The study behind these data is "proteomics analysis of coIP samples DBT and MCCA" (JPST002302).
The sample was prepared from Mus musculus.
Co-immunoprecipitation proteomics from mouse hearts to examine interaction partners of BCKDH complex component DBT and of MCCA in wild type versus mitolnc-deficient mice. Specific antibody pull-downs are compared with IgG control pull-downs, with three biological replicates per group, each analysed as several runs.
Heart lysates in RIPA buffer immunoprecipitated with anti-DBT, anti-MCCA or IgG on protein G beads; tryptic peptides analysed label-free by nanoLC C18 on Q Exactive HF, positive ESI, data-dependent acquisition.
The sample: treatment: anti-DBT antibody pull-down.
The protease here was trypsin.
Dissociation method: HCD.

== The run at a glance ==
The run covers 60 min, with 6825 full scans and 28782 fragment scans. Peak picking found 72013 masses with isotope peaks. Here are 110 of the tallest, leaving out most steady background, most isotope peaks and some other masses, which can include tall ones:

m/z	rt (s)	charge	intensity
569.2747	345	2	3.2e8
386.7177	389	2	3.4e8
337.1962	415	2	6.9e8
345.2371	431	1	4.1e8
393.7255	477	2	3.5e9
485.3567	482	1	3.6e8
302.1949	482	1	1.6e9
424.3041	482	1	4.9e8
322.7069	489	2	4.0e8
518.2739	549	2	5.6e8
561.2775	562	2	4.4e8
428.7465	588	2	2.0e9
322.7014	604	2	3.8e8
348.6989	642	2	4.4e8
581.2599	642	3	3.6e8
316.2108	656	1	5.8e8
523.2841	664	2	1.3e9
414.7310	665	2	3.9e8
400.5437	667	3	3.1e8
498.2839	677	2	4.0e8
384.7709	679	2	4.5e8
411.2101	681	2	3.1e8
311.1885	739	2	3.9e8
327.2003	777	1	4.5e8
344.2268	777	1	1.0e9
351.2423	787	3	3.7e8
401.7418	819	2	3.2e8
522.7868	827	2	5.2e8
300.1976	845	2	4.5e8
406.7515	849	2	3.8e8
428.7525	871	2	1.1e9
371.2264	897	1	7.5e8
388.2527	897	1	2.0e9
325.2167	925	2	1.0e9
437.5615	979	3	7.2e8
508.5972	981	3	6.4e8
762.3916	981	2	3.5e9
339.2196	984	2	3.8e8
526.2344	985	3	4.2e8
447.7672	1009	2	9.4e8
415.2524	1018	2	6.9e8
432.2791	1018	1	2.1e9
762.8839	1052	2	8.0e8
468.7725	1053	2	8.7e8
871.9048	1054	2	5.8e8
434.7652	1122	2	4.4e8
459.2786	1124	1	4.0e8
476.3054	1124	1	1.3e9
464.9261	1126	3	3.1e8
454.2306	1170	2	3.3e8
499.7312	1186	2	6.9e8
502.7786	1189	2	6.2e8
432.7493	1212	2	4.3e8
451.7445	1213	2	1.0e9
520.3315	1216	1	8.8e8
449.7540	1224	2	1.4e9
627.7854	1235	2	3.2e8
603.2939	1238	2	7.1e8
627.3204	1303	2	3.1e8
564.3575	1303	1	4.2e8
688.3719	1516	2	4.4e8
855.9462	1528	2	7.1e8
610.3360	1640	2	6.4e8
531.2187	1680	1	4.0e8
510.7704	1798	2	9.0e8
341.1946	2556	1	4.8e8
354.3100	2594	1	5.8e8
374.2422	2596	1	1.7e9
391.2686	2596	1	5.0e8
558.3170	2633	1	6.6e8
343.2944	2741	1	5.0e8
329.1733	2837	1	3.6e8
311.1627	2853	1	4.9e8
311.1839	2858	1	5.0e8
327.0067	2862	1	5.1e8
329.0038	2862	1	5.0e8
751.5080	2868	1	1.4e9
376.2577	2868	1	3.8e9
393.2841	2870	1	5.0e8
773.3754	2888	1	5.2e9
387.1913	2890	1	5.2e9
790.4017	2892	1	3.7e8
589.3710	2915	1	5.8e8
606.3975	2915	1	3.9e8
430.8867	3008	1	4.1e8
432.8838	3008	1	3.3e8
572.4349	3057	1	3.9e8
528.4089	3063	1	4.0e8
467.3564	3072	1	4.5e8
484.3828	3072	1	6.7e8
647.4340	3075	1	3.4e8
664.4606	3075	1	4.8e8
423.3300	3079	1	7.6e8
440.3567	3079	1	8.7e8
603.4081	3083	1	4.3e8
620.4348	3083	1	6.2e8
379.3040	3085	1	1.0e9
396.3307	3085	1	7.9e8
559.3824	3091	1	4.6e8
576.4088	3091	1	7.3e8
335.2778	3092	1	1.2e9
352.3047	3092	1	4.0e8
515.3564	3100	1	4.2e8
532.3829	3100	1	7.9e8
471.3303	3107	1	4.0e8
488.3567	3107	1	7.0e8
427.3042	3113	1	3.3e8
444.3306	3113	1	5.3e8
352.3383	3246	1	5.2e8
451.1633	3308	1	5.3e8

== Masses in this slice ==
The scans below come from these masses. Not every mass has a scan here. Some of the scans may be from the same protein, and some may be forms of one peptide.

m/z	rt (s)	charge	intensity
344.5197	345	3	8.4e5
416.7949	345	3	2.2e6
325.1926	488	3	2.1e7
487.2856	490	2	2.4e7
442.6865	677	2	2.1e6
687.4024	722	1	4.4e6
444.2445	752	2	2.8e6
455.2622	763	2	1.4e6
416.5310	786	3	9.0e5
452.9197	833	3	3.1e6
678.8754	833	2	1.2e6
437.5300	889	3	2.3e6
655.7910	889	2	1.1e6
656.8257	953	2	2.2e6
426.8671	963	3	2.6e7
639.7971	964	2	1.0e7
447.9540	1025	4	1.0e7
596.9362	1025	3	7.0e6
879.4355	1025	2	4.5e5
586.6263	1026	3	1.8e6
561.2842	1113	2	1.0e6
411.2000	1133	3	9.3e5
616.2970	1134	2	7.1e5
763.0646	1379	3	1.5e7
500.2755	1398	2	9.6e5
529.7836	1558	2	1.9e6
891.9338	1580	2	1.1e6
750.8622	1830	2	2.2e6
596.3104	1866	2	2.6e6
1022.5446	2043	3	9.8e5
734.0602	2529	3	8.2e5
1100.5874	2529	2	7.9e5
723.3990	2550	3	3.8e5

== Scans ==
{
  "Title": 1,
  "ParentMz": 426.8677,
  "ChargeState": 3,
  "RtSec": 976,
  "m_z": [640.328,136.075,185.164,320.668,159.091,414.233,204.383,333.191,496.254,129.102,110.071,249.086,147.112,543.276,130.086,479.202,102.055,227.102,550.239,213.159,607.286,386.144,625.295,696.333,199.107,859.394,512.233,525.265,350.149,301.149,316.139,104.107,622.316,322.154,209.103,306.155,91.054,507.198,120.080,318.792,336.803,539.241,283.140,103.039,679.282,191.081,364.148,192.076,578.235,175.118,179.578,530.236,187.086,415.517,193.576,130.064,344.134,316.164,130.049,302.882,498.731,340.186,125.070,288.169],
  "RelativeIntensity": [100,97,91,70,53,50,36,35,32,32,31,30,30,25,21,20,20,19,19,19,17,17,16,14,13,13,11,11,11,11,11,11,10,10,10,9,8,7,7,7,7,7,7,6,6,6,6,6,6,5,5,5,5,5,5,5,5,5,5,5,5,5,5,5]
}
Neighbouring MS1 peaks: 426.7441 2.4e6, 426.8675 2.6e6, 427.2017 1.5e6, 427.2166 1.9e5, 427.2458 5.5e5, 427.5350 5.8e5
Best match: NPAHYAEYWK
Certainty: 99%
Protein: Enoyl-CoA delta isomerase 1, mitochondrial (Eci1, P42125)
Peak annotations:
imm(E): 102.055
imm(H): 110.071
y1-H2O: 129.102
y1-NH3: 130.086
imm(Y): 136.075
y1: 147.112
imm(W): 159.091
b3: 283.140
PAH internal: 306.155
y2-NH3: 316.164
y2: 333.191
YAE internal: 364.148
y3: 496.254
y7++: 498.731
y4-H2O: 607.286
y4: 625.295
y5: 696.333
y6: 859.394

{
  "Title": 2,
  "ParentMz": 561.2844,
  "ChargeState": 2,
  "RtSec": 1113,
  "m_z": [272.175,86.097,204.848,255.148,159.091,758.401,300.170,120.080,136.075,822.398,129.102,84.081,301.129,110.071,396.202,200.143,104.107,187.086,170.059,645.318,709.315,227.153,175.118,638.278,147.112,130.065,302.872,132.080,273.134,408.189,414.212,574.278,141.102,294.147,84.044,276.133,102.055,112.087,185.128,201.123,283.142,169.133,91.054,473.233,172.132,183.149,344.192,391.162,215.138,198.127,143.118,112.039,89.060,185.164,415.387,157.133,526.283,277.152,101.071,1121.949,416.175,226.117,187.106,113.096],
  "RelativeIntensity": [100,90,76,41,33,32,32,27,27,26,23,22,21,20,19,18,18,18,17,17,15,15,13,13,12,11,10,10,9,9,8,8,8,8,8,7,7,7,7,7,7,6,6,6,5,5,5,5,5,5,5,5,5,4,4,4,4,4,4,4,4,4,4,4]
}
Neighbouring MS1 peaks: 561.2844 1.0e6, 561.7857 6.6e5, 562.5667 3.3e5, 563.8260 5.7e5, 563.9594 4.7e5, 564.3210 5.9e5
Best match: WIIATENM(ox)K
Certainty: 99%
Protein: Large ribosomal subunit protein uL2m (Mrpl2, Q9D773)
Peak annotations:
imm(E-H2O): 84.044
imm(K-NH3): 84.081
imm(L/I): 86.097
imm(E): 102.055
y1-H2O: 129.102
y1: 147.112
imm(W): 159.091
a2: 272.175
y2: 294.147
b2: 300.170
y3-CH4SO: 344.192
y3-NH3: 391.162
y3: 408.189
ATEN internal: 416.175
y4-CH4SO: 473.233
y5-CH4SO: 574.278
y5: 638.278
y6-CH4SO: 645.318
y6: 709.315
y7-CH4SO: 758.401
y7: 822.398

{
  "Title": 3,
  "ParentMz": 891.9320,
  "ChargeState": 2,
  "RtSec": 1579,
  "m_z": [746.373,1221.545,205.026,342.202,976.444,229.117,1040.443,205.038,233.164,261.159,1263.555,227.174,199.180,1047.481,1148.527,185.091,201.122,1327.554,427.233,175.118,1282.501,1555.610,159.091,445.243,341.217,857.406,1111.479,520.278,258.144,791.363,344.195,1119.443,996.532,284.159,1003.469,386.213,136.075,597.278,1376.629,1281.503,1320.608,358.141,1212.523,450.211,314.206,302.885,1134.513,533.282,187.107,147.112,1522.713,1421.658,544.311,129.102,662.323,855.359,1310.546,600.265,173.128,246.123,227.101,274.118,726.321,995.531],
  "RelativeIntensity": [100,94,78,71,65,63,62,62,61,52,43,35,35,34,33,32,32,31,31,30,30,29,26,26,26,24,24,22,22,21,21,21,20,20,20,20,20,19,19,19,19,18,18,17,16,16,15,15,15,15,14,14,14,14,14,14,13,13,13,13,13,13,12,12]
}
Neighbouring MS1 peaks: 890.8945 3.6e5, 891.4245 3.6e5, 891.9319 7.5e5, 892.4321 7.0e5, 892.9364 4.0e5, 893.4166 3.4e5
Best match: FLTTVSMEQPEMLEK
Certainty: 99%
Protein: Glutathione S-transferase kappa 1 (Gstk1, Q9DCM2)
Peak annotations:
y1-H2O: 129.102
y1: 147.112
a2: 233.164
y2-H2O: 258.144
b2: 261.159
b3-H2O: 344.195
PEM internal: 358.141
b4-H2O: 445.243
y4: 520.278
b5-H2O: 544.311
PEMLE internal: 600.265
y6: 746.373
y7-NH3: 857.406
y8: 1003.469
y9: 1134.513
y10: 1221.545
y11: 1320.608
b12-H2O: 1376.629
y12: 1421.658
y13: 1522.713

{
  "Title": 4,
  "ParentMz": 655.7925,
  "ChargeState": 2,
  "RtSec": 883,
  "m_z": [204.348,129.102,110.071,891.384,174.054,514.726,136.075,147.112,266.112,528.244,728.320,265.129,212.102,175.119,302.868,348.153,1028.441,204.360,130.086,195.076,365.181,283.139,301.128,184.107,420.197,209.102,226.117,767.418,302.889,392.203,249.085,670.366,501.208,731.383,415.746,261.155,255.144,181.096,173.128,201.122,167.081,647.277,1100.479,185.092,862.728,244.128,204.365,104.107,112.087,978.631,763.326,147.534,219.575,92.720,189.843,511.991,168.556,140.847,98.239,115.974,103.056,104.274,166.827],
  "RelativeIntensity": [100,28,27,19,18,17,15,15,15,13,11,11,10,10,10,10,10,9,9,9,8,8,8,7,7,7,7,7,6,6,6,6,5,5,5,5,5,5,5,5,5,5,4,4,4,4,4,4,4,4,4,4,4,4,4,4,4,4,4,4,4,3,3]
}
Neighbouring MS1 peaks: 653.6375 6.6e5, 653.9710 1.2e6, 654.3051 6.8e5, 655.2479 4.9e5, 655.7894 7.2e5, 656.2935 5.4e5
Compared with scan 1, the neutral mass is about 31.99 Da heavier. Shared peaks include scan 1's b3 and y1. Moved by the same mass, divided by the ion's charge: that scan's y2 to 365.181, y3 to 528.244, y5 to 728.320, y6 to 891.384, y7++ to 514.726.
Best match: NPAHYAEYW(diox)K
Certainty: 90%
Protein: Enoyl-CoA delta isomerase 1, mitochondrial (Eci1, P42125)
Peak annotations:
imm(H): 110.071
y1-H2O: 129.102
y1-NH3: 130.086
imm(Y): 136.075
y1: 147.112
a2: 184.107
b2-NH3: 195.076
b2: 212.102
a3: 255.144
b3-H2O: 265.129
b3-NH3: 266.112
b3: 283.139
y2-NH3: 348.153
y2: 365.181
a4: 392.203
b4: 420.197
HYAE internal: 501.208
y7++: 514.726
y3: 528.244
p-NH3++: 647.277
y5: 728.320
y6: 891.384
y7: 1028.441

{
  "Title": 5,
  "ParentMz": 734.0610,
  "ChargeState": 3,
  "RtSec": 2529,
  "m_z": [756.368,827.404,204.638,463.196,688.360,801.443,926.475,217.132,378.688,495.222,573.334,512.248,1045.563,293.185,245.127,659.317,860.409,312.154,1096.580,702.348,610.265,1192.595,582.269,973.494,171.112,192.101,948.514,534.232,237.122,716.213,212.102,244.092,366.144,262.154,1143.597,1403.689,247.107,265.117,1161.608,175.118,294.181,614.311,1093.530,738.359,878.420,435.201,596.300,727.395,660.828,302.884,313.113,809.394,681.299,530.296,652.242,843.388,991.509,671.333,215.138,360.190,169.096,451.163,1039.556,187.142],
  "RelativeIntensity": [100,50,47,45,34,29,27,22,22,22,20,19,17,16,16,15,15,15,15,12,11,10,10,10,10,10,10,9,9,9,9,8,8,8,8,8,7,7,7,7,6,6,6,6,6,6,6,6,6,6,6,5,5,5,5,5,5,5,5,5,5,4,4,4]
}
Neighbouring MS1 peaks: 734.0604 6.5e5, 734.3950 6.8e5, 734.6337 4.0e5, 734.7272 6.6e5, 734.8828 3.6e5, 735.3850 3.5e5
Best match: YTIGLNESLLGIVAPFW(diox)FK
Certainty: 90%
Protein: Enoyl-CoA delta isomerase 1, mitochondrial (Eci1, P42125)
Peak annotations:
AP internal: 169.096
IG internal: 171.112
TI-CO internal: 187.142
TI internal: 215.138
PF-CO internal: 217.132
a2: 237.122
NE internal: 244.092
PF internal: 245.127
b2-H2O: 247.107
b2: 265.117
y2: 294.181
b3-H2O: 360.190
FW(diox) internal: 366.144
y5++: 378.688
PFW(diox) internal: 463.196
y3-NH3: 495.222
y3: 512.248
b5-H2O: 530.296
APFW(diox) internal: 534.232
PFW(diox)F internal: 610.265
y4: 659.317
y5: 756.368
y6: 827.404
b8-H2O: 860.409
b8: 878.420
y7: 926.475
b9-H2O: 973.494
b9: 991.509
y8: 1039.556
y9: 1096.580
b11-H2O: 1143.597
b11: 1161.608

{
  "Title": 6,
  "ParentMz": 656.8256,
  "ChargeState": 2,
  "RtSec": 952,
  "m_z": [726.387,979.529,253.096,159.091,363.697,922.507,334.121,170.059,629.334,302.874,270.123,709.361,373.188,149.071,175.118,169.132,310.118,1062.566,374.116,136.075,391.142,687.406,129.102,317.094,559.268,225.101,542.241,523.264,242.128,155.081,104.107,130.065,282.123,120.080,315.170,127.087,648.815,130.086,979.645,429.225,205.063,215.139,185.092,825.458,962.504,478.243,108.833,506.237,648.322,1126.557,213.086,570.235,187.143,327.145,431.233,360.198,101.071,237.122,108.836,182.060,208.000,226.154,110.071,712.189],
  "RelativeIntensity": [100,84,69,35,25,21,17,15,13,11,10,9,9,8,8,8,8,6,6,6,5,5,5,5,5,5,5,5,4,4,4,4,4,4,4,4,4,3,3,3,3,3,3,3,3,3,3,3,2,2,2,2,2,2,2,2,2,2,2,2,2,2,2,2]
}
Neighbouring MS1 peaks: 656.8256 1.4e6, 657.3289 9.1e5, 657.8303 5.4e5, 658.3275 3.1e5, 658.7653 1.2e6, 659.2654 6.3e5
Best match: WM(ox)GPVPPTANAR
Certainty: 99%
Protein: Glutathione S-transferase kappa 1 (Gstk1, Q9DCM2)
Peak annotations:
GP-CO internal: 127.087
GP internal: 155.081
imm(W): 159.091
y1: 175.118
M(ox)G internal: 205.063
b2-CH4SO: 270.123
y6++: 315.170
b3-CH4SO: 327.145
b2: 334.121
y3: 360.198
y7++: 363.697
b3: 391.142
y4: 431.233
b5-CH4SO: 523.264
y6: 629.334
y7-NH3: 709.361
y7: 726.387
y8: 825.458
y9: 922.507
y10-NH3: 962.504
y10: 979.529
y11-CH4SO: 1062.566
y11: 1126.557

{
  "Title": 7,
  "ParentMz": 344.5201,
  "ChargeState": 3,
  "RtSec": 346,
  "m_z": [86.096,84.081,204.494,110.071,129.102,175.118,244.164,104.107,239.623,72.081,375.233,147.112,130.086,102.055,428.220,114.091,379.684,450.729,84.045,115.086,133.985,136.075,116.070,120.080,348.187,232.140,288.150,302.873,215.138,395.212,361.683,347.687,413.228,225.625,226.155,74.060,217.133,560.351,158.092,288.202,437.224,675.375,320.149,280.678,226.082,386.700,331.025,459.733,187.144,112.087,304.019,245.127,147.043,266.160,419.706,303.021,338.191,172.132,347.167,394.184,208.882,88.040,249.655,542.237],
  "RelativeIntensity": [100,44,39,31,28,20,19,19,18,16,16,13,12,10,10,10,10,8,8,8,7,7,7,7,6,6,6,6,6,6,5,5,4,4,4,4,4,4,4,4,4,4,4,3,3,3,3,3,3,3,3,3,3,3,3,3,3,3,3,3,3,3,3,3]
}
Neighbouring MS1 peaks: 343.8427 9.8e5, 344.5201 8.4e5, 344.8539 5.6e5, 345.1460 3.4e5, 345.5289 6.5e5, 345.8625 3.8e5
Best match: LENDK(cam)SIR
Certainty: 90%
Protein: Enoyl-CoA delta isomerase 1, mitochondrial (Eci1, P42125)
Peak annotations:
imm(E-H2O): 84.045
imm(L/I): 86.096
imm(D): 88.040
imm(E): 102.055
imm(R-NH3): 112.087
y1-NH3: 158.092
y1: 175.118
a2: 215.138
y4++: 280.678
y2: 288.202
y5++: 338.191
y3: 375.233
y6-NH3++: 386.700
y6++: 395.212
y7-H2O++: 450.729
y7++: 459.733
y4: 560.351
y5: 675.375

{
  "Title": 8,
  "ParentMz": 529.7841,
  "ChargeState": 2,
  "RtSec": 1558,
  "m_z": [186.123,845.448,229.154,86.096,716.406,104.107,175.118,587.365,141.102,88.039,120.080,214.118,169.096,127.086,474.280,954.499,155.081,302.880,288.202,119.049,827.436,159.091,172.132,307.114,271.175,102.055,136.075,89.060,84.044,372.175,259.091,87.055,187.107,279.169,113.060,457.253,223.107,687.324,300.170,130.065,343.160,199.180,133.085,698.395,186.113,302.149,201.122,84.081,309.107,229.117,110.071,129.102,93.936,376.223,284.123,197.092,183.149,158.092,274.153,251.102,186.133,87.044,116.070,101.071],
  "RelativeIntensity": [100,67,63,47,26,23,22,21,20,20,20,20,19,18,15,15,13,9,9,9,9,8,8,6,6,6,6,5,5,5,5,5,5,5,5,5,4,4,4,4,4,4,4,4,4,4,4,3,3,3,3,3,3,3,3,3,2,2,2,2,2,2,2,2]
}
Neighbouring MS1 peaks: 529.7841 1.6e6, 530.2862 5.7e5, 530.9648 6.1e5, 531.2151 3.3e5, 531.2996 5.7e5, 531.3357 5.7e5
Best match: NVQ(deam)ELWLR
Certainty: 99%
Protein: Enoyl-CoA delta isomerase 1, mitochondrial (Eci1, P42125)
Peak annotations:
imm(E-H2O): 84.044
imm(L/I): 86.096
a1: 87.055
imm(E): 102.055
y1-NH3: 158.092
imm(W): 159.091
y1: 175.118
a2: 186.123
b2-NH3: 197.092
VQ(deam)-CO internal: 201.122
b2: 214.118
VQ(deam) internal: 229.117
Q(deam)E internal: 259.091
y2-NH3: 271.175
y2: 288.202
LW internal: 300.170
b3: 343.160
Q(deam)EL internal: 372.175
y3-NH3: 457.253
y3: 474.280
y4: 587.365
y5-H2O: 698.395
y5: 716.406
y6-H2O: 827.436
y6: 845.448

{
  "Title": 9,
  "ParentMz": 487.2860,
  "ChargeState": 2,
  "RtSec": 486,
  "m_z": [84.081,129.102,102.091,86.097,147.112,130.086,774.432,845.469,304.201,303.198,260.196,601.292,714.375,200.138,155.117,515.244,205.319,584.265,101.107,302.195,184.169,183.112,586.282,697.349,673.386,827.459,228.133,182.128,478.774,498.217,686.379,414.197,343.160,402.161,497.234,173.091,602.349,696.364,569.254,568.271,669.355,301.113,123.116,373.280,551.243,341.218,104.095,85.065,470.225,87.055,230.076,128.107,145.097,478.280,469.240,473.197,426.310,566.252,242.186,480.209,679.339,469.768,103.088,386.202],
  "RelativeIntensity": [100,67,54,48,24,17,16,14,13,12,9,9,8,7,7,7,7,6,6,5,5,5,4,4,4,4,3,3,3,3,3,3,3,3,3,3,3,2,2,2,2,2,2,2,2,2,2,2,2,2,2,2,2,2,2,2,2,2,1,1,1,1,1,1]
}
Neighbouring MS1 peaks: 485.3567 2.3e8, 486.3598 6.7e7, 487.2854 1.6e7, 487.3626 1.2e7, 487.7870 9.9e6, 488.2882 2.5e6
Best match: KATADNLIK
Certainty: 99%
Protein: Enoyl-CoA delta isomerase 1, mitochondrial (Eci1, P42125)
Peak annotations:
imm(K-NH3): 84.081
imm(L/I): 86.097
imm(N): 87.055
a1: 101.107
y1-H2O: 129.102
y1-NH3: 130.086
y1: 147.112
b2-H2O: 182.128
b2-NH3: 183.112
b2: 200.138
y2-H2O: 242.186
y2: 260.196
ADN internal: 301.113
NLI internal: 341.218
DNL internal: 343.160
y3: 373.280
TADN internal: 402.161
ADNL internal: 414.197
b5-H2O: 469.240
b5-NH3: 470.225
p-H2O++: 478.280
p-NH3++: 478.774
b6-NH3: 584.265
b6: 601.292
y5: 602.349
y6: 673.386
a7: 686.379
b7-H2O: 696.364
b7-NH3: 697.349
b7: 714.375
y7: 774.432
b8: 827.459
y8: 845.469

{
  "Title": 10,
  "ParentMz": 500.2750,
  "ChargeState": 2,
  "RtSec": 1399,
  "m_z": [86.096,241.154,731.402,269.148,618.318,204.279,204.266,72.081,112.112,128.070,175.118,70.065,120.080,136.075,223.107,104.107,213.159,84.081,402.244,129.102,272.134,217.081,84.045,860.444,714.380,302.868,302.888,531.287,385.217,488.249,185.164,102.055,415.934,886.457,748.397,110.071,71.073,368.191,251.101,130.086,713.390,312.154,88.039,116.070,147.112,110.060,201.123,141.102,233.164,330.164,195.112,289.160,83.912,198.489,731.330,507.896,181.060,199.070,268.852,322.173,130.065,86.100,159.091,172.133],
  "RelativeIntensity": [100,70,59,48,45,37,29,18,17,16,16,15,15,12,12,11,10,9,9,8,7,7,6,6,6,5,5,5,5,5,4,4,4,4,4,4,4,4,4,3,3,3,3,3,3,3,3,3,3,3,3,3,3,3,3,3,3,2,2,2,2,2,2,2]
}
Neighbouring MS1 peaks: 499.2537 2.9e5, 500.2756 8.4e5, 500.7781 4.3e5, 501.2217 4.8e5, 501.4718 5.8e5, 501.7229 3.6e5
Best match: (+26)-IEISELNR
Certainty: 80%
Alternative assignments: other - 20%
Protein: Keratin, type II cytoskeletal 1 (KRT1, P04264, Homo sapiens) (or a close relative), a common contaminant, if the peptide is right
Peak annotations:
imm(E-H2O): 84.045
imm(L/I): 86.096
imm(E): 102.055
a1: 112.112
y1: 175.118
SE-H2O internal: 199.070
IS internal: 201.123
SE internal: 217.081
a2: 241.154
b2: 269.148
y2-NH3: 272.134
y2: 289.160
EIS-H2O internal: 312.154
EIS internal: 330.164
y3-NH3: 385.217
y3: 402.244
y4: 531.287
y5: 618.318
y6-H2O: 713.390
y6-NH3: 714.380
y6: 731.402
y7: 860.444

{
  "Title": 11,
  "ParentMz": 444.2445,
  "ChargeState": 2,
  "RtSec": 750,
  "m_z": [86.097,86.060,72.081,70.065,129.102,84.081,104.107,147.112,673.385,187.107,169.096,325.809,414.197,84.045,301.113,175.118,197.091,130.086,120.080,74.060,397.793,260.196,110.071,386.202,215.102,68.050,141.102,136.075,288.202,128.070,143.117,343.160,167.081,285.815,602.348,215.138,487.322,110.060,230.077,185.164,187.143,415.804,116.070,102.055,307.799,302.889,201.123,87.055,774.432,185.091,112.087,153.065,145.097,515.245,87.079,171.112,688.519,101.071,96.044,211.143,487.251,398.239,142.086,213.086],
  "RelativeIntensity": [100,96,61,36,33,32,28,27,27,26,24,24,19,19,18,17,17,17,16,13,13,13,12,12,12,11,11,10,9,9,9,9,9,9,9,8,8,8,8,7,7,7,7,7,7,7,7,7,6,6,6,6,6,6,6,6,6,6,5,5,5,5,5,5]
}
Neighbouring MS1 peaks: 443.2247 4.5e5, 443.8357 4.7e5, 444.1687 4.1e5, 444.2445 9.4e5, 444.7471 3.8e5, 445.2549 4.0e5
Compared with scan 9, the neutral mass is about 86.08 Da lighter. The peaks in common include that scan's y1, y2, y5, y6 and y7.
Best match: (ac)-ATADNLIK
Certainty: 85%
Alternative assignments: other - 15%
Protein: Enoyl-CoA delta isomerase 1, mitochondrial (Eci1, P42125)
Peak annotations:
imm(T): 74.060
imm(K-NH3): 84.081
a1: 86.060
imm(L/I): 86.097
imm(N): 87.055
y1-H2O: 129.102
y1-NH3: 130.086
y1: 147.112
a2: 187.107
b2-H2O: 197.091
b2: 215.102
y2: 260.196
ADN internal: 301.113
DNL internal: 343.160
ADNL internal: 414.197
y4: 487.322
y5: 602.348
y6: 673.385
y7: 774.432

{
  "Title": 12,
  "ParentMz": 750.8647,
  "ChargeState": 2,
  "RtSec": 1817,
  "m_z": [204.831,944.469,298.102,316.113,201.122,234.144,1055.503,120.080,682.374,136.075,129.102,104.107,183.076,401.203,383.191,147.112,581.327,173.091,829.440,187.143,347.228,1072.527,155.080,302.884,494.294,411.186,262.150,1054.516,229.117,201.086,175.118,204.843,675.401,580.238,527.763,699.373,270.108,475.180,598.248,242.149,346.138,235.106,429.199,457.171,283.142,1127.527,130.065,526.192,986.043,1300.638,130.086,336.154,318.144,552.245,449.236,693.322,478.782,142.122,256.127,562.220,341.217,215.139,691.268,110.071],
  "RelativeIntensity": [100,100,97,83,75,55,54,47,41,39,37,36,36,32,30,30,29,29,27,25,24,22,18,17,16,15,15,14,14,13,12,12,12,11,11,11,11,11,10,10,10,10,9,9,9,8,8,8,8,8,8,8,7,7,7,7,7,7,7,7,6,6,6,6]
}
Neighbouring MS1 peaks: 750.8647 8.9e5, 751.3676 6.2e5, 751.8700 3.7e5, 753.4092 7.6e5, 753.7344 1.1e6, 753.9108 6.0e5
Best match: EADIQN(deam)FTSFISK
Certainty: 99%
Protein: Enoyl-CoA delta isomerase 1, mitochondrial (Eci1, P42125)
Peak annotations:
imm(F): 120.080
y1-H2O: 129.102
y1-NH3: 130.086
y1: 147.112
a2: 173.091
b2-H2O: 183.076
b2: 201.086
IS internal: 201.122
DI internal: 229.117
y2: 234.144
SF internal: 235.106
IQ internal: 242.149
b3-H2O: 298.102
b3: 316.113
FTS-H2O internal: 318.144
FTS internal: 336.154
y3: 347.228
a4: 401.203
b4-H2O: 411.186
b4: 429.199
TSFI internal: 449.236
y4: 494.294
y9-H2O++: 527.763
y5: 581.327
y6: 682.374
y7: 829.440
y8: 944.469
y9-H2O: 1054.516
y9-NH3: 1055.503
y9: 1072.527
y11: 1300.638

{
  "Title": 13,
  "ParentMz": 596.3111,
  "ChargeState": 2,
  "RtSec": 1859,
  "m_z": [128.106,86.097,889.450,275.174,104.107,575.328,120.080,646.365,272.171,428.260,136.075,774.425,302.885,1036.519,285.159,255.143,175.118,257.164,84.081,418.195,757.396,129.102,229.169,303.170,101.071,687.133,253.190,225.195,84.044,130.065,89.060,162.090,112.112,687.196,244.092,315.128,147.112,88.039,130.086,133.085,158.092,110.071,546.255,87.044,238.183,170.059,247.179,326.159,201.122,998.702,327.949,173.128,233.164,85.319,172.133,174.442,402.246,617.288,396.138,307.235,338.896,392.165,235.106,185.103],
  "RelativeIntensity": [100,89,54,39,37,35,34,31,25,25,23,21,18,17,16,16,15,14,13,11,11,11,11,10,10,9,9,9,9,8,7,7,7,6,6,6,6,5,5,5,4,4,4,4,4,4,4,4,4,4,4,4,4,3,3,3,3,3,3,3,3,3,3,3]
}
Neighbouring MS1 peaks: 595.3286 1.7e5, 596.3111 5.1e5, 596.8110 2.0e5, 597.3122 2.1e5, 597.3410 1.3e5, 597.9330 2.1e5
Best match: (ac)-LFDQAFGVPR
Certainty: 99%
Protein: Heat shock protein beta-1 (Hspb1, P14602)
Peak annotations:
imm(Q-NH3): 84.044
imm(L/I): 86.097
imm(D): 88.039
imm(Q): 101.071
imm(F): 120.080
a1: 128.106
y1-NH3: 158.092
y1: 175.118
DQ internal: 244.092
y2-NH3: 255.143
y2: 272.171
a2: 275.174
b2-H2O: 285.159
b2: 303.170
DQA internal: 315.128
b3: 418.195
y4: 428.260
b4: 546.255
y5: 575.328
b5: 617.288
y6: 646.365
y7-NH3: 757.396
y7: 774.425
y8: 889.450
y9: 1036.519

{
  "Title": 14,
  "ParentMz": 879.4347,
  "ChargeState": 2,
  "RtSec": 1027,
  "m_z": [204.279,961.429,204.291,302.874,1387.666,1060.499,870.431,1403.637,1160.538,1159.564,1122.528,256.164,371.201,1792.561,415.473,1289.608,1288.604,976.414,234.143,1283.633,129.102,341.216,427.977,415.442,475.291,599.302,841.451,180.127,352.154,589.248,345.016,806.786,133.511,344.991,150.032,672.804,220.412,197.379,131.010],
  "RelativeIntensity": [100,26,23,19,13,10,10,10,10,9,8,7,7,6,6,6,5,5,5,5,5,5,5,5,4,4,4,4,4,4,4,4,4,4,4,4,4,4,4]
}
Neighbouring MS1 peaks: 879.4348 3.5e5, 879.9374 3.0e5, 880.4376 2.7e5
Best match: VGVVDEVVPEDQVHSK and a sodium ion in place of a proton (+21.982 Da), position not fixed by the fragments
Certainty: 90%
Protein: Enoyl-CoA delta isomerase 1, mitochondrial (Eci1, P42125)
Peak annotations:
a2: 129.102
y2: 234.143
b3: 256.164
y3: 371.201
b6: 599.302
p-H2O++: 870.431
y8: 961.429
y9: 1060.499
y10: 1159.564
b11: 1160.538
b12: 1288.604
b12 isotope: 1289.608
b13: 1387.666
y12: 1403.637

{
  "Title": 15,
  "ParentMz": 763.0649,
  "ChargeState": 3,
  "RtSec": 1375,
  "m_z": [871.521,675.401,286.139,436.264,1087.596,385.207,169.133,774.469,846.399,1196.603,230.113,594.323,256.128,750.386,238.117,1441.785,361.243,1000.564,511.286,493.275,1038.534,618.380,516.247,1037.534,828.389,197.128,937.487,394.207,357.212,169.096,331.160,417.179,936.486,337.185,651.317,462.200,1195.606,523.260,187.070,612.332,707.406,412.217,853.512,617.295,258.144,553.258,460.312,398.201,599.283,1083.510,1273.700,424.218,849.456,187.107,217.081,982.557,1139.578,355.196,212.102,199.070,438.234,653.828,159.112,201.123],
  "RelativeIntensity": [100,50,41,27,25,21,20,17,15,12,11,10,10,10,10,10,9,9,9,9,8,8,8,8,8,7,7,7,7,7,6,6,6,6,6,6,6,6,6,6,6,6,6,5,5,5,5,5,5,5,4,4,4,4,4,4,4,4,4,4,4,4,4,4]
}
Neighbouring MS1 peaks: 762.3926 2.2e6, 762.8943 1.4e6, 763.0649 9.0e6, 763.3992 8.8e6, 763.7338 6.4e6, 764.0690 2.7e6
Best match: ADVVMTQTPASVSEPVGGTVTIK
Certainty: 75%
Alternative assignments: other - 25%
Peak annotations:
SV-CO internal: 159.112
PA internal: 169.096
PV-CO internal: 169.133
b2: 187.070
SV internal: 187.107
PV internal: 197.128
SE-H2O internal: 199.070
TV internal: 201.123
TQ-H2O internal: 212.102
SE internal: 217.081
TQ internal: 230.113
PAS-H2O internal: 238.117
PAS internal: 256.128
a3: 258.144
b3: 286.139
TQT internal: 331.160
PASV internal: 355.196
a4: 357.212
y3: 361.243
b4: 385.207
QTPA internal: 398.201
PVGGT internal: 412.217
y9++: 436.264
y4: 460.312
MTQT internal: 462.200
PVGGTV internal: 511.286
b5: 516.247
b6-H2O: 599.283
b6: 617.295
y6: 618.380
y7: 675.401
y8: 774.469
b8-H2O: 828.389
b8: 846.399
y9-H2O: 853.512
y9: 871.521
y10-H2O: 982.557
y10: 1000.564
b11-H2O: 1083.510
y11: 1087.596
y13: 1273.700
y15: 1441.785

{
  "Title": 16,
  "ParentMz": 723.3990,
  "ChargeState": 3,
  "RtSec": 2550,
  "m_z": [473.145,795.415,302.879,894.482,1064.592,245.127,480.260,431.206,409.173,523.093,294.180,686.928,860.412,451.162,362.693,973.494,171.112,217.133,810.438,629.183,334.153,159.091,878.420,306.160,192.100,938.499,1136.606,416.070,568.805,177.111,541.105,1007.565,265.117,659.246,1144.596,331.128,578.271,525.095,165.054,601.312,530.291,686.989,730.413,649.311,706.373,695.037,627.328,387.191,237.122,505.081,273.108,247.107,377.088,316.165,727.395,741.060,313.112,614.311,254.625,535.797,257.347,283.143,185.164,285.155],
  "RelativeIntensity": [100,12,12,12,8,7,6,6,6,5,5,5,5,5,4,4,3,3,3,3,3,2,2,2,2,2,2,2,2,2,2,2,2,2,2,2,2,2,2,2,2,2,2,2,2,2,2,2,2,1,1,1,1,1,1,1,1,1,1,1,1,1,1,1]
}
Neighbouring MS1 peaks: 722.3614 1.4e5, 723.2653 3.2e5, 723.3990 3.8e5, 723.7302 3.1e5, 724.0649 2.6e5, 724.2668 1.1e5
Compared with scan 5, this peptide measures about 31.99 Da lighter. The peaks in common include scan 5's b2, b8 and y2. Moved by the same mass, divided by the ion's charge: scan 5's y3 to 480.260, y4 to 627.328, y5++ to 362.693, y6 to 795.415, y7 to 894.482.
Best match: YTIGLNESLLGIVAPFWFK
Certainty: 99%
Protein: Enoyl-CoA delta isomerase 1, mitochondrial (Eci1, P42125)
Peak annotations:
imm(W): 159.091
a2: 237.122
b2-H2O: 247.107
b2: 265.117
GLN internal: 285.155
y2: 294.180
APF internal: 316.165
y5++: 362.693
PFW internal: 431.206
y3: 480.260
b5-H2O: 530.291
PFWF internal: 578.271
y4: 627.328
y6: 795.415
b8-H2O: 860.412
b8: 878.420
y7: 894.482
b9-H2O: 973.494
y8: 1007.565
y9: 1064.592

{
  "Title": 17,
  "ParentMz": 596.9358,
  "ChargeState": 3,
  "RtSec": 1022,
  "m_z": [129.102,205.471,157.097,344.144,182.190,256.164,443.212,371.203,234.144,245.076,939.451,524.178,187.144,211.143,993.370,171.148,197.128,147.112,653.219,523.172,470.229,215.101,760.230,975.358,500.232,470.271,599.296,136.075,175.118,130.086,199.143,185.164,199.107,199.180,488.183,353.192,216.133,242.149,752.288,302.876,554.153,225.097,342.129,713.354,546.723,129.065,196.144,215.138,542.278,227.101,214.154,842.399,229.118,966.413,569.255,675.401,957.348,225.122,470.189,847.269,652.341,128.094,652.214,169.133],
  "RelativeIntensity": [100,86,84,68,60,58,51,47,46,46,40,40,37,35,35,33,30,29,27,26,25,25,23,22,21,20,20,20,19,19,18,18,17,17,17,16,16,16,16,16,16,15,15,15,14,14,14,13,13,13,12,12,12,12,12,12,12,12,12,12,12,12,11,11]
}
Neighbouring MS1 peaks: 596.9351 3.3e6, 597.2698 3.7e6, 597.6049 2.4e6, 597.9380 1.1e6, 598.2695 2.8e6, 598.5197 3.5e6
Against scan 14, the neutral mass is about 30.93 Da heavier. Recurring here: that scan's b3, y2 and y3.
Best match: VGVVDEVVPEDQVHSK with an iron(III) ion in place of three protons (+52.911 Da) (unlocalised)
Certainty: 90%
Protein: Enoyl-CoA delta isomerase 1, mitochondrial (Eci1, P42125)
Peak annotations:
a2: 129.102
y1-NH3: 130.086
y1: 147.112
b2: 157.097
y2-H2O: 216.133
y2: 234.144
b3: 256.164
PED internal: 342.129
y3-H2O: 353.192
y3: 371.203
PEDQ internal: 470.189
y8++: 470.229
y4: 470.271
b5: 523.172
PEDQV internal: 569.255
b6: 652.214
y6: 713.354
y7: 842.399
y8: 939.451

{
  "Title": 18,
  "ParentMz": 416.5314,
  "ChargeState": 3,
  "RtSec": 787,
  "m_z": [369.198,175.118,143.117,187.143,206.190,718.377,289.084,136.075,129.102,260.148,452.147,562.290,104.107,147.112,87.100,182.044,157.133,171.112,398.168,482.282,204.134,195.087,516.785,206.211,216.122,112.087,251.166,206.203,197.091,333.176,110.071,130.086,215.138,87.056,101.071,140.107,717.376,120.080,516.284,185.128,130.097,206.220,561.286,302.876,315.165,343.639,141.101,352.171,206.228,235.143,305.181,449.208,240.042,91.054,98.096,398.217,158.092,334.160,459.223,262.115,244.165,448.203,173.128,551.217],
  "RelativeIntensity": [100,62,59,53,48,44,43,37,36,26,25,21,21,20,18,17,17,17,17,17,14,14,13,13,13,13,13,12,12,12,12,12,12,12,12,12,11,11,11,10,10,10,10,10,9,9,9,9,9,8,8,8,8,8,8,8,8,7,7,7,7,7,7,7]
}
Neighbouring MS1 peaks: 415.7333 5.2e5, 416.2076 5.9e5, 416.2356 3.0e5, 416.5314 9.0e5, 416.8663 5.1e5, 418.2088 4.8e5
Best match: (ac)-DMYVNTIGHR
Certainty: 80%
Alternative assignments: other - 20%
Protein: Enoyl-CoA delta isomerase 1, mitochondrial (Eci1, P42125), if the peptide is right
Peak annotations:
imm(N): 87.056
imm(H): 110.071
imm(R-NH3): 112.087
imm(Y): 136.075
y1-NH3: 158.092
y1: 175.118
b2: 289.084
VNT internal: 315.165
y3-NH3: 352.171
y3: 369.198
b3: 452.147
y4: 482.282
b4: 551.217

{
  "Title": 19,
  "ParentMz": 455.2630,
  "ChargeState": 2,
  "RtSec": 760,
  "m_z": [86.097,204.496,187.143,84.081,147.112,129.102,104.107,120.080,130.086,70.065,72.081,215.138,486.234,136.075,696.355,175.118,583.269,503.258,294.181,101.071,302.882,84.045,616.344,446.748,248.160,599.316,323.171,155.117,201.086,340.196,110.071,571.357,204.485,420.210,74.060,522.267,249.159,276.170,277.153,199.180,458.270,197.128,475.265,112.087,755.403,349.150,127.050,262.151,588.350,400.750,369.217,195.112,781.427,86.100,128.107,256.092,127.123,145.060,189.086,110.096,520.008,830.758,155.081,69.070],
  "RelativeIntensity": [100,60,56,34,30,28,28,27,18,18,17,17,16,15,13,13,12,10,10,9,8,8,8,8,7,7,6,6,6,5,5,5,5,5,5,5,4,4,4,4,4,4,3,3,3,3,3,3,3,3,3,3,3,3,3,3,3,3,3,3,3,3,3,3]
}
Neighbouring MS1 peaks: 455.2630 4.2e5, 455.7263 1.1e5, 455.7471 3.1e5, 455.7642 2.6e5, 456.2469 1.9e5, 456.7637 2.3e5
Best match: (+26)-KGQYIFK
Certainty: 90%
Protein: Glutathione S-transferase kappa 1 (Gstk1, Q9DCM2)
Peak annotations:
imm(Q-NH3): 84.045
imm(K-NH3): 84.081
imm(L/I): 86.097
imm(Q): 101.071
imm(F): 120.080
a1: 127.123
y1-H2O: 129.102
y1-NH3: 130.086
imm(Y): 136.075
y1: 147.112
b1: 155.117
b2-NH3: 195.112
y2-H2O: 276.170
y2-NH3: 277.153
y2: 294.181
b3-NH3: 323.171
b3: 340.196
GQY internal: 349.150
p-NH3++: 446.748
a4: 475.265
b4-NH3: 486.234
b4: 503.258
a5: 588.350
b5-NH3: 599.316
b5: 616.344
y6: 755.403

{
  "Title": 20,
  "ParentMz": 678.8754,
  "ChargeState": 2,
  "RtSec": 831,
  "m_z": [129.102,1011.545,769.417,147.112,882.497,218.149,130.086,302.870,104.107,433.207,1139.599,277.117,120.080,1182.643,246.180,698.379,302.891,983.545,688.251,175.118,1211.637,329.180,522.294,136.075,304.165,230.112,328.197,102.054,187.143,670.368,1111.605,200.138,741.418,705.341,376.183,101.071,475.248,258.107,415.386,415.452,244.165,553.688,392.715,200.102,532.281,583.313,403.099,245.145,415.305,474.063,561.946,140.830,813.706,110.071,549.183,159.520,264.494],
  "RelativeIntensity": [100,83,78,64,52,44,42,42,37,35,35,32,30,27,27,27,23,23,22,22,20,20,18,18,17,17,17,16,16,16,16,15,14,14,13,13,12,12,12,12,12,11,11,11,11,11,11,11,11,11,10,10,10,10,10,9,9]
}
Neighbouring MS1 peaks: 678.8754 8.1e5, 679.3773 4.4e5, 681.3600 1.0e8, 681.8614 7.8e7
Best match: RVAEELALEQAK
Certainty: 85%
Alternative assignments: RVELEAALQ(deam)QAK - 5%
Peak annotations for the first candidate:
imm(Q): 101.071
imm(E): 102.054
y1-H2O: 129.102
y1-NH3: 130.086
y1: 147.112
y2-H2O: 200.138
y2: 218.149
y3-H2O: 328.197
y3-NH3: 329.180
y4: 475.248
b6: 698.379
a7: 741.418
b7: 769.417
b8: 882.497
a9: 983.545
b9: 1011.545
a10: 1111.605
b10: 1139.599

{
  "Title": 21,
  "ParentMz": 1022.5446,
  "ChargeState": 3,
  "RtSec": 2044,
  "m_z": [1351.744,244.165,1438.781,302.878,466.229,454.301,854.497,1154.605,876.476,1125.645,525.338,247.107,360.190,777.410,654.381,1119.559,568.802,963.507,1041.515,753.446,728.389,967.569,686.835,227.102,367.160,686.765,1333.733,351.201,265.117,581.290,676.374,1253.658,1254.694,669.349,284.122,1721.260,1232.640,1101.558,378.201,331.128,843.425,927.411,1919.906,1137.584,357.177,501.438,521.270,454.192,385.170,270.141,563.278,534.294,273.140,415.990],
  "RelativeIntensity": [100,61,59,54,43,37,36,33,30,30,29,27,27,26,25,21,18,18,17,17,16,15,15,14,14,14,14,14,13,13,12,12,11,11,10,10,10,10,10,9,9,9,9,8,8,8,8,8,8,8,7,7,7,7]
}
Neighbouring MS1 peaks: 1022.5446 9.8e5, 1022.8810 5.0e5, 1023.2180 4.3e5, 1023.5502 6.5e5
Best match: YTLPPGVDPTLVSSSLSPEGTLTVEAPLPK
Certainty: 99%
Protein: Heat shock protein beta-1 (Hspb1, P14602)
Peak annotations:
PE internal: 227.102
y2: 244.165
b2-H2O: 247.107
b2: 265.117
PEG internal: 284.122
PPGV internal: 351.201
b3-H2O: 360.190
b3: 378.201
PEGT internal: 385.170
y4: 454.301
PPGVD internal: 466.229
y5: 525.338
PPGVDP internal: 563.278
y6: 654.381
y13++: 676.374
b7: 728.389
y7: 753.446
b8: 843.425
y8: 854.497
y9: 967.569
b10: 1041.515
y11: 1125.645
b11: 1154.605
b12: 1253.658
y12: 1254.694
y13-H2O: 1333.733
y13: 1351.744
y14: 1438.781

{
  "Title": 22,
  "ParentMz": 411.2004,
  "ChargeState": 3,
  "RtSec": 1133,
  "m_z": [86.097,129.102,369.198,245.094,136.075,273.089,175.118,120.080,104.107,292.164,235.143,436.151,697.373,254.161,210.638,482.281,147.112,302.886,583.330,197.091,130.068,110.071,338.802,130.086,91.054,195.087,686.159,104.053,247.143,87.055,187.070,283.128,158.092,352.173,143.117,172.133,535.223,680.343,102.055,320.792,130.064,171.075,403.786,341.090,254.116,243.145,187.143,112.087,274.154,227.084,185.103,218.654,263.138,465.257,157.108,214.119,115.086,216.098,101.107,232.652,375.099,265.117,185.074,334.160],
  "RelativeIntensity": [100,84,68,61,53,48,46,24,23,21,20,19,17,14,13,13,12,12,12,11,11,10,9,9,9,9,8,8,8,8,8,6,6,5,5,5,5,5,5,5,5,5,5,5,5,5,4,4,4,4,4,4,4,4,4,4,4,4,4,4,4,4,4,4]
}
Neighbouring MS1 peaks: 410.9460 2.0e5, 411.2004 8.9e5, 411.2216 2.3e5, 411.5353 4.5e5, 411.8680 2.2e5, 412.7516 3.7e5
Best match: (+26)-DMYVNTIGHR
Certainty: 85%
Alternative assignments: other - 15%
Protein: Enoyl-CoA delta isomerase 1, mitochondrial (Eci1, P42125)
Peak annotations:
imm(L/I): 86.097
imm(N): 87.055
imm(M): 104.053
imm(H): 110.071
imm(R-NH3): 112.087
imm(Y): 136.075
y1-H2O: 157.108
y1-NH3: 158.092
y1: 175.118
y3++: 185.103
GH internal: 195.087
VN internal: 214.119
NT internal: 216.098
YV-CO internal: 235.143
a2: 245.094
YV internal: 263.138
b2: 273.089
y5++: 292.164
y3-NH3: 352.173
y3: 369.198
b3: 436.151
y4-NH3: 465.257
y4: 482.281
b4: 535.223
y5: 583.330
y6-NH3: 680.343
y6: 697.373

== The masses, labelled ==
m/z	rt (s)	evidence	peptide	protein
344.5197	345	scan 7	LENDK(cam)SIR	Eci1
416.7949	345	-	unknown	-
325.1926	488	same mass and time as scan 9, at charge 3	KATADNLIK	Eci1
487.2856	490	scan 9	KATADNLIK	Eci1
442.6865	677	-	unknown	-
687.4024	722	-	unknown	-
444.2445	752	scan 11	(ac)-ATADNLIK	Eci1
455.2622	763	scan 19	(+26)-KGQYIFK	Gstk1
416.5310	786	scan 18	(ac)-DMYVNTIGHR (uncertain)	Eci1, if the peptide is right
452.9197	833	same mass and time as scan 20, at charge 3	RVAEELALEQAK	-
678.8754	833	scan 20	RVAEELALEQAK	-
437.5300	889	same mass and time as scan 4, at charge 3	NPAHYAEYW(diox)K	Eci1
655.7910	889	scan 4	NPAHYAEYW(diox)K	Eci1
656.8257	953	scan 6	WM(ox)GPVPPTANAR	Gstk1
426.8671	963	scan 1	NPAHYAEYWK	Eci1
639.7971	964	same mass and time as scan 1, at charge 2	NPAHYAEYWK	Eci1
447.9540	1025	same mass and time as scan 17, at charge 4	VGVVDEVVPEDQVHSK and an iron(III) ion in place of three protons (+52.911 Da), position not fixed by the fragments	Eci1
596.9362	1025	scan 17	VGVVDEVVPEDQVHSK + an iron(III) ion in place of three protons (+52.911 Da) (site open)	Eci1
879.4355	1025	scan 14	VGVVDEVVPEDQVHSK with a sodium ion in place of a proton (+21.982 Da) (unlocalised)	Eci1
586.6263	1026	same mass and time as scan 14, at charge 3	VGVVDEVVPEDQVHSK, carrying a sodium ion in place of a proton (+21.982 Da) at an undetermined site	Eci1
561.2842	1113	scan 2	WIIATENM(ox)K	Mrpl2
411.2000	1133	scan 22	(+26)-DMYVNTIGHR	Eci1
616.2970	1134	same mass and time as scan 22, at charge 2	(+26)-DMYVNTIGHR	Eci1
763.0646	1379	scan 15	ADVVMTQTPASVSEPVGGTVTIK (uncertain)	-
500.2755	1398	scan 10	(+26)-IEISELNR (uncertain)	KRT1 of Homo sapiens (or a close relative), a contaminant, if the peptide is right
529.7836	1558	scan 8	NVQ(deam)ELWLR	Eci1
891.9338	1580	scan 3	FLTTVSMEQPEMLEK	Gstk1
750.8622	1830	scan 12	EADIQN(deam)FTSFISK	Eci1
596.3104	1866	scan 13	(ac)-LFDQAFGVPR	Hspb1
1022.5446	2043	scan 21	YTLPPGVDPTLVSSSLSPEGTLTVEAPLPK	Hspb1
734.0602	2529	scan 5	YTIGLNESLLGIVAPFW(diox)FK	Eci1
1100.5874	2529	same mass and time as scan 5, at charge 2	YTIGLNESLLGIVAPFW(diox)FK	Eci1
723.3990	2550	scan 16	YTIGLNESLLGIVAPFWFK	Eci1

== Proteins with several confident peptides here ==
- Scans 1, 4, 5, 7, 8, 9, 11, 12, 14, 16, 17 and 22: 9 peptides of Enoyl-CoA delta isomerase 1, mitochondrial (Eci1, P42125). These scans cover residues 72-79, 104-121, 159-187, 207-222, 247-255 and 258-270 of its 289 residues. Scan 18 may belong here too.
- Scans 3, 6 and 19: 3 peptides of Glutathione S-transferase kappa 1 (Gstk1, Q9DCM2). These scans cover residues 62-68, 102-116 and 214-225 of its 226 residues.
- Scans 13 and 21: 2 peptides of Heat shock protein beta-1 (Hspb1, P14602). These scans cover residues 29-38 and 146-175 of its 209 residues.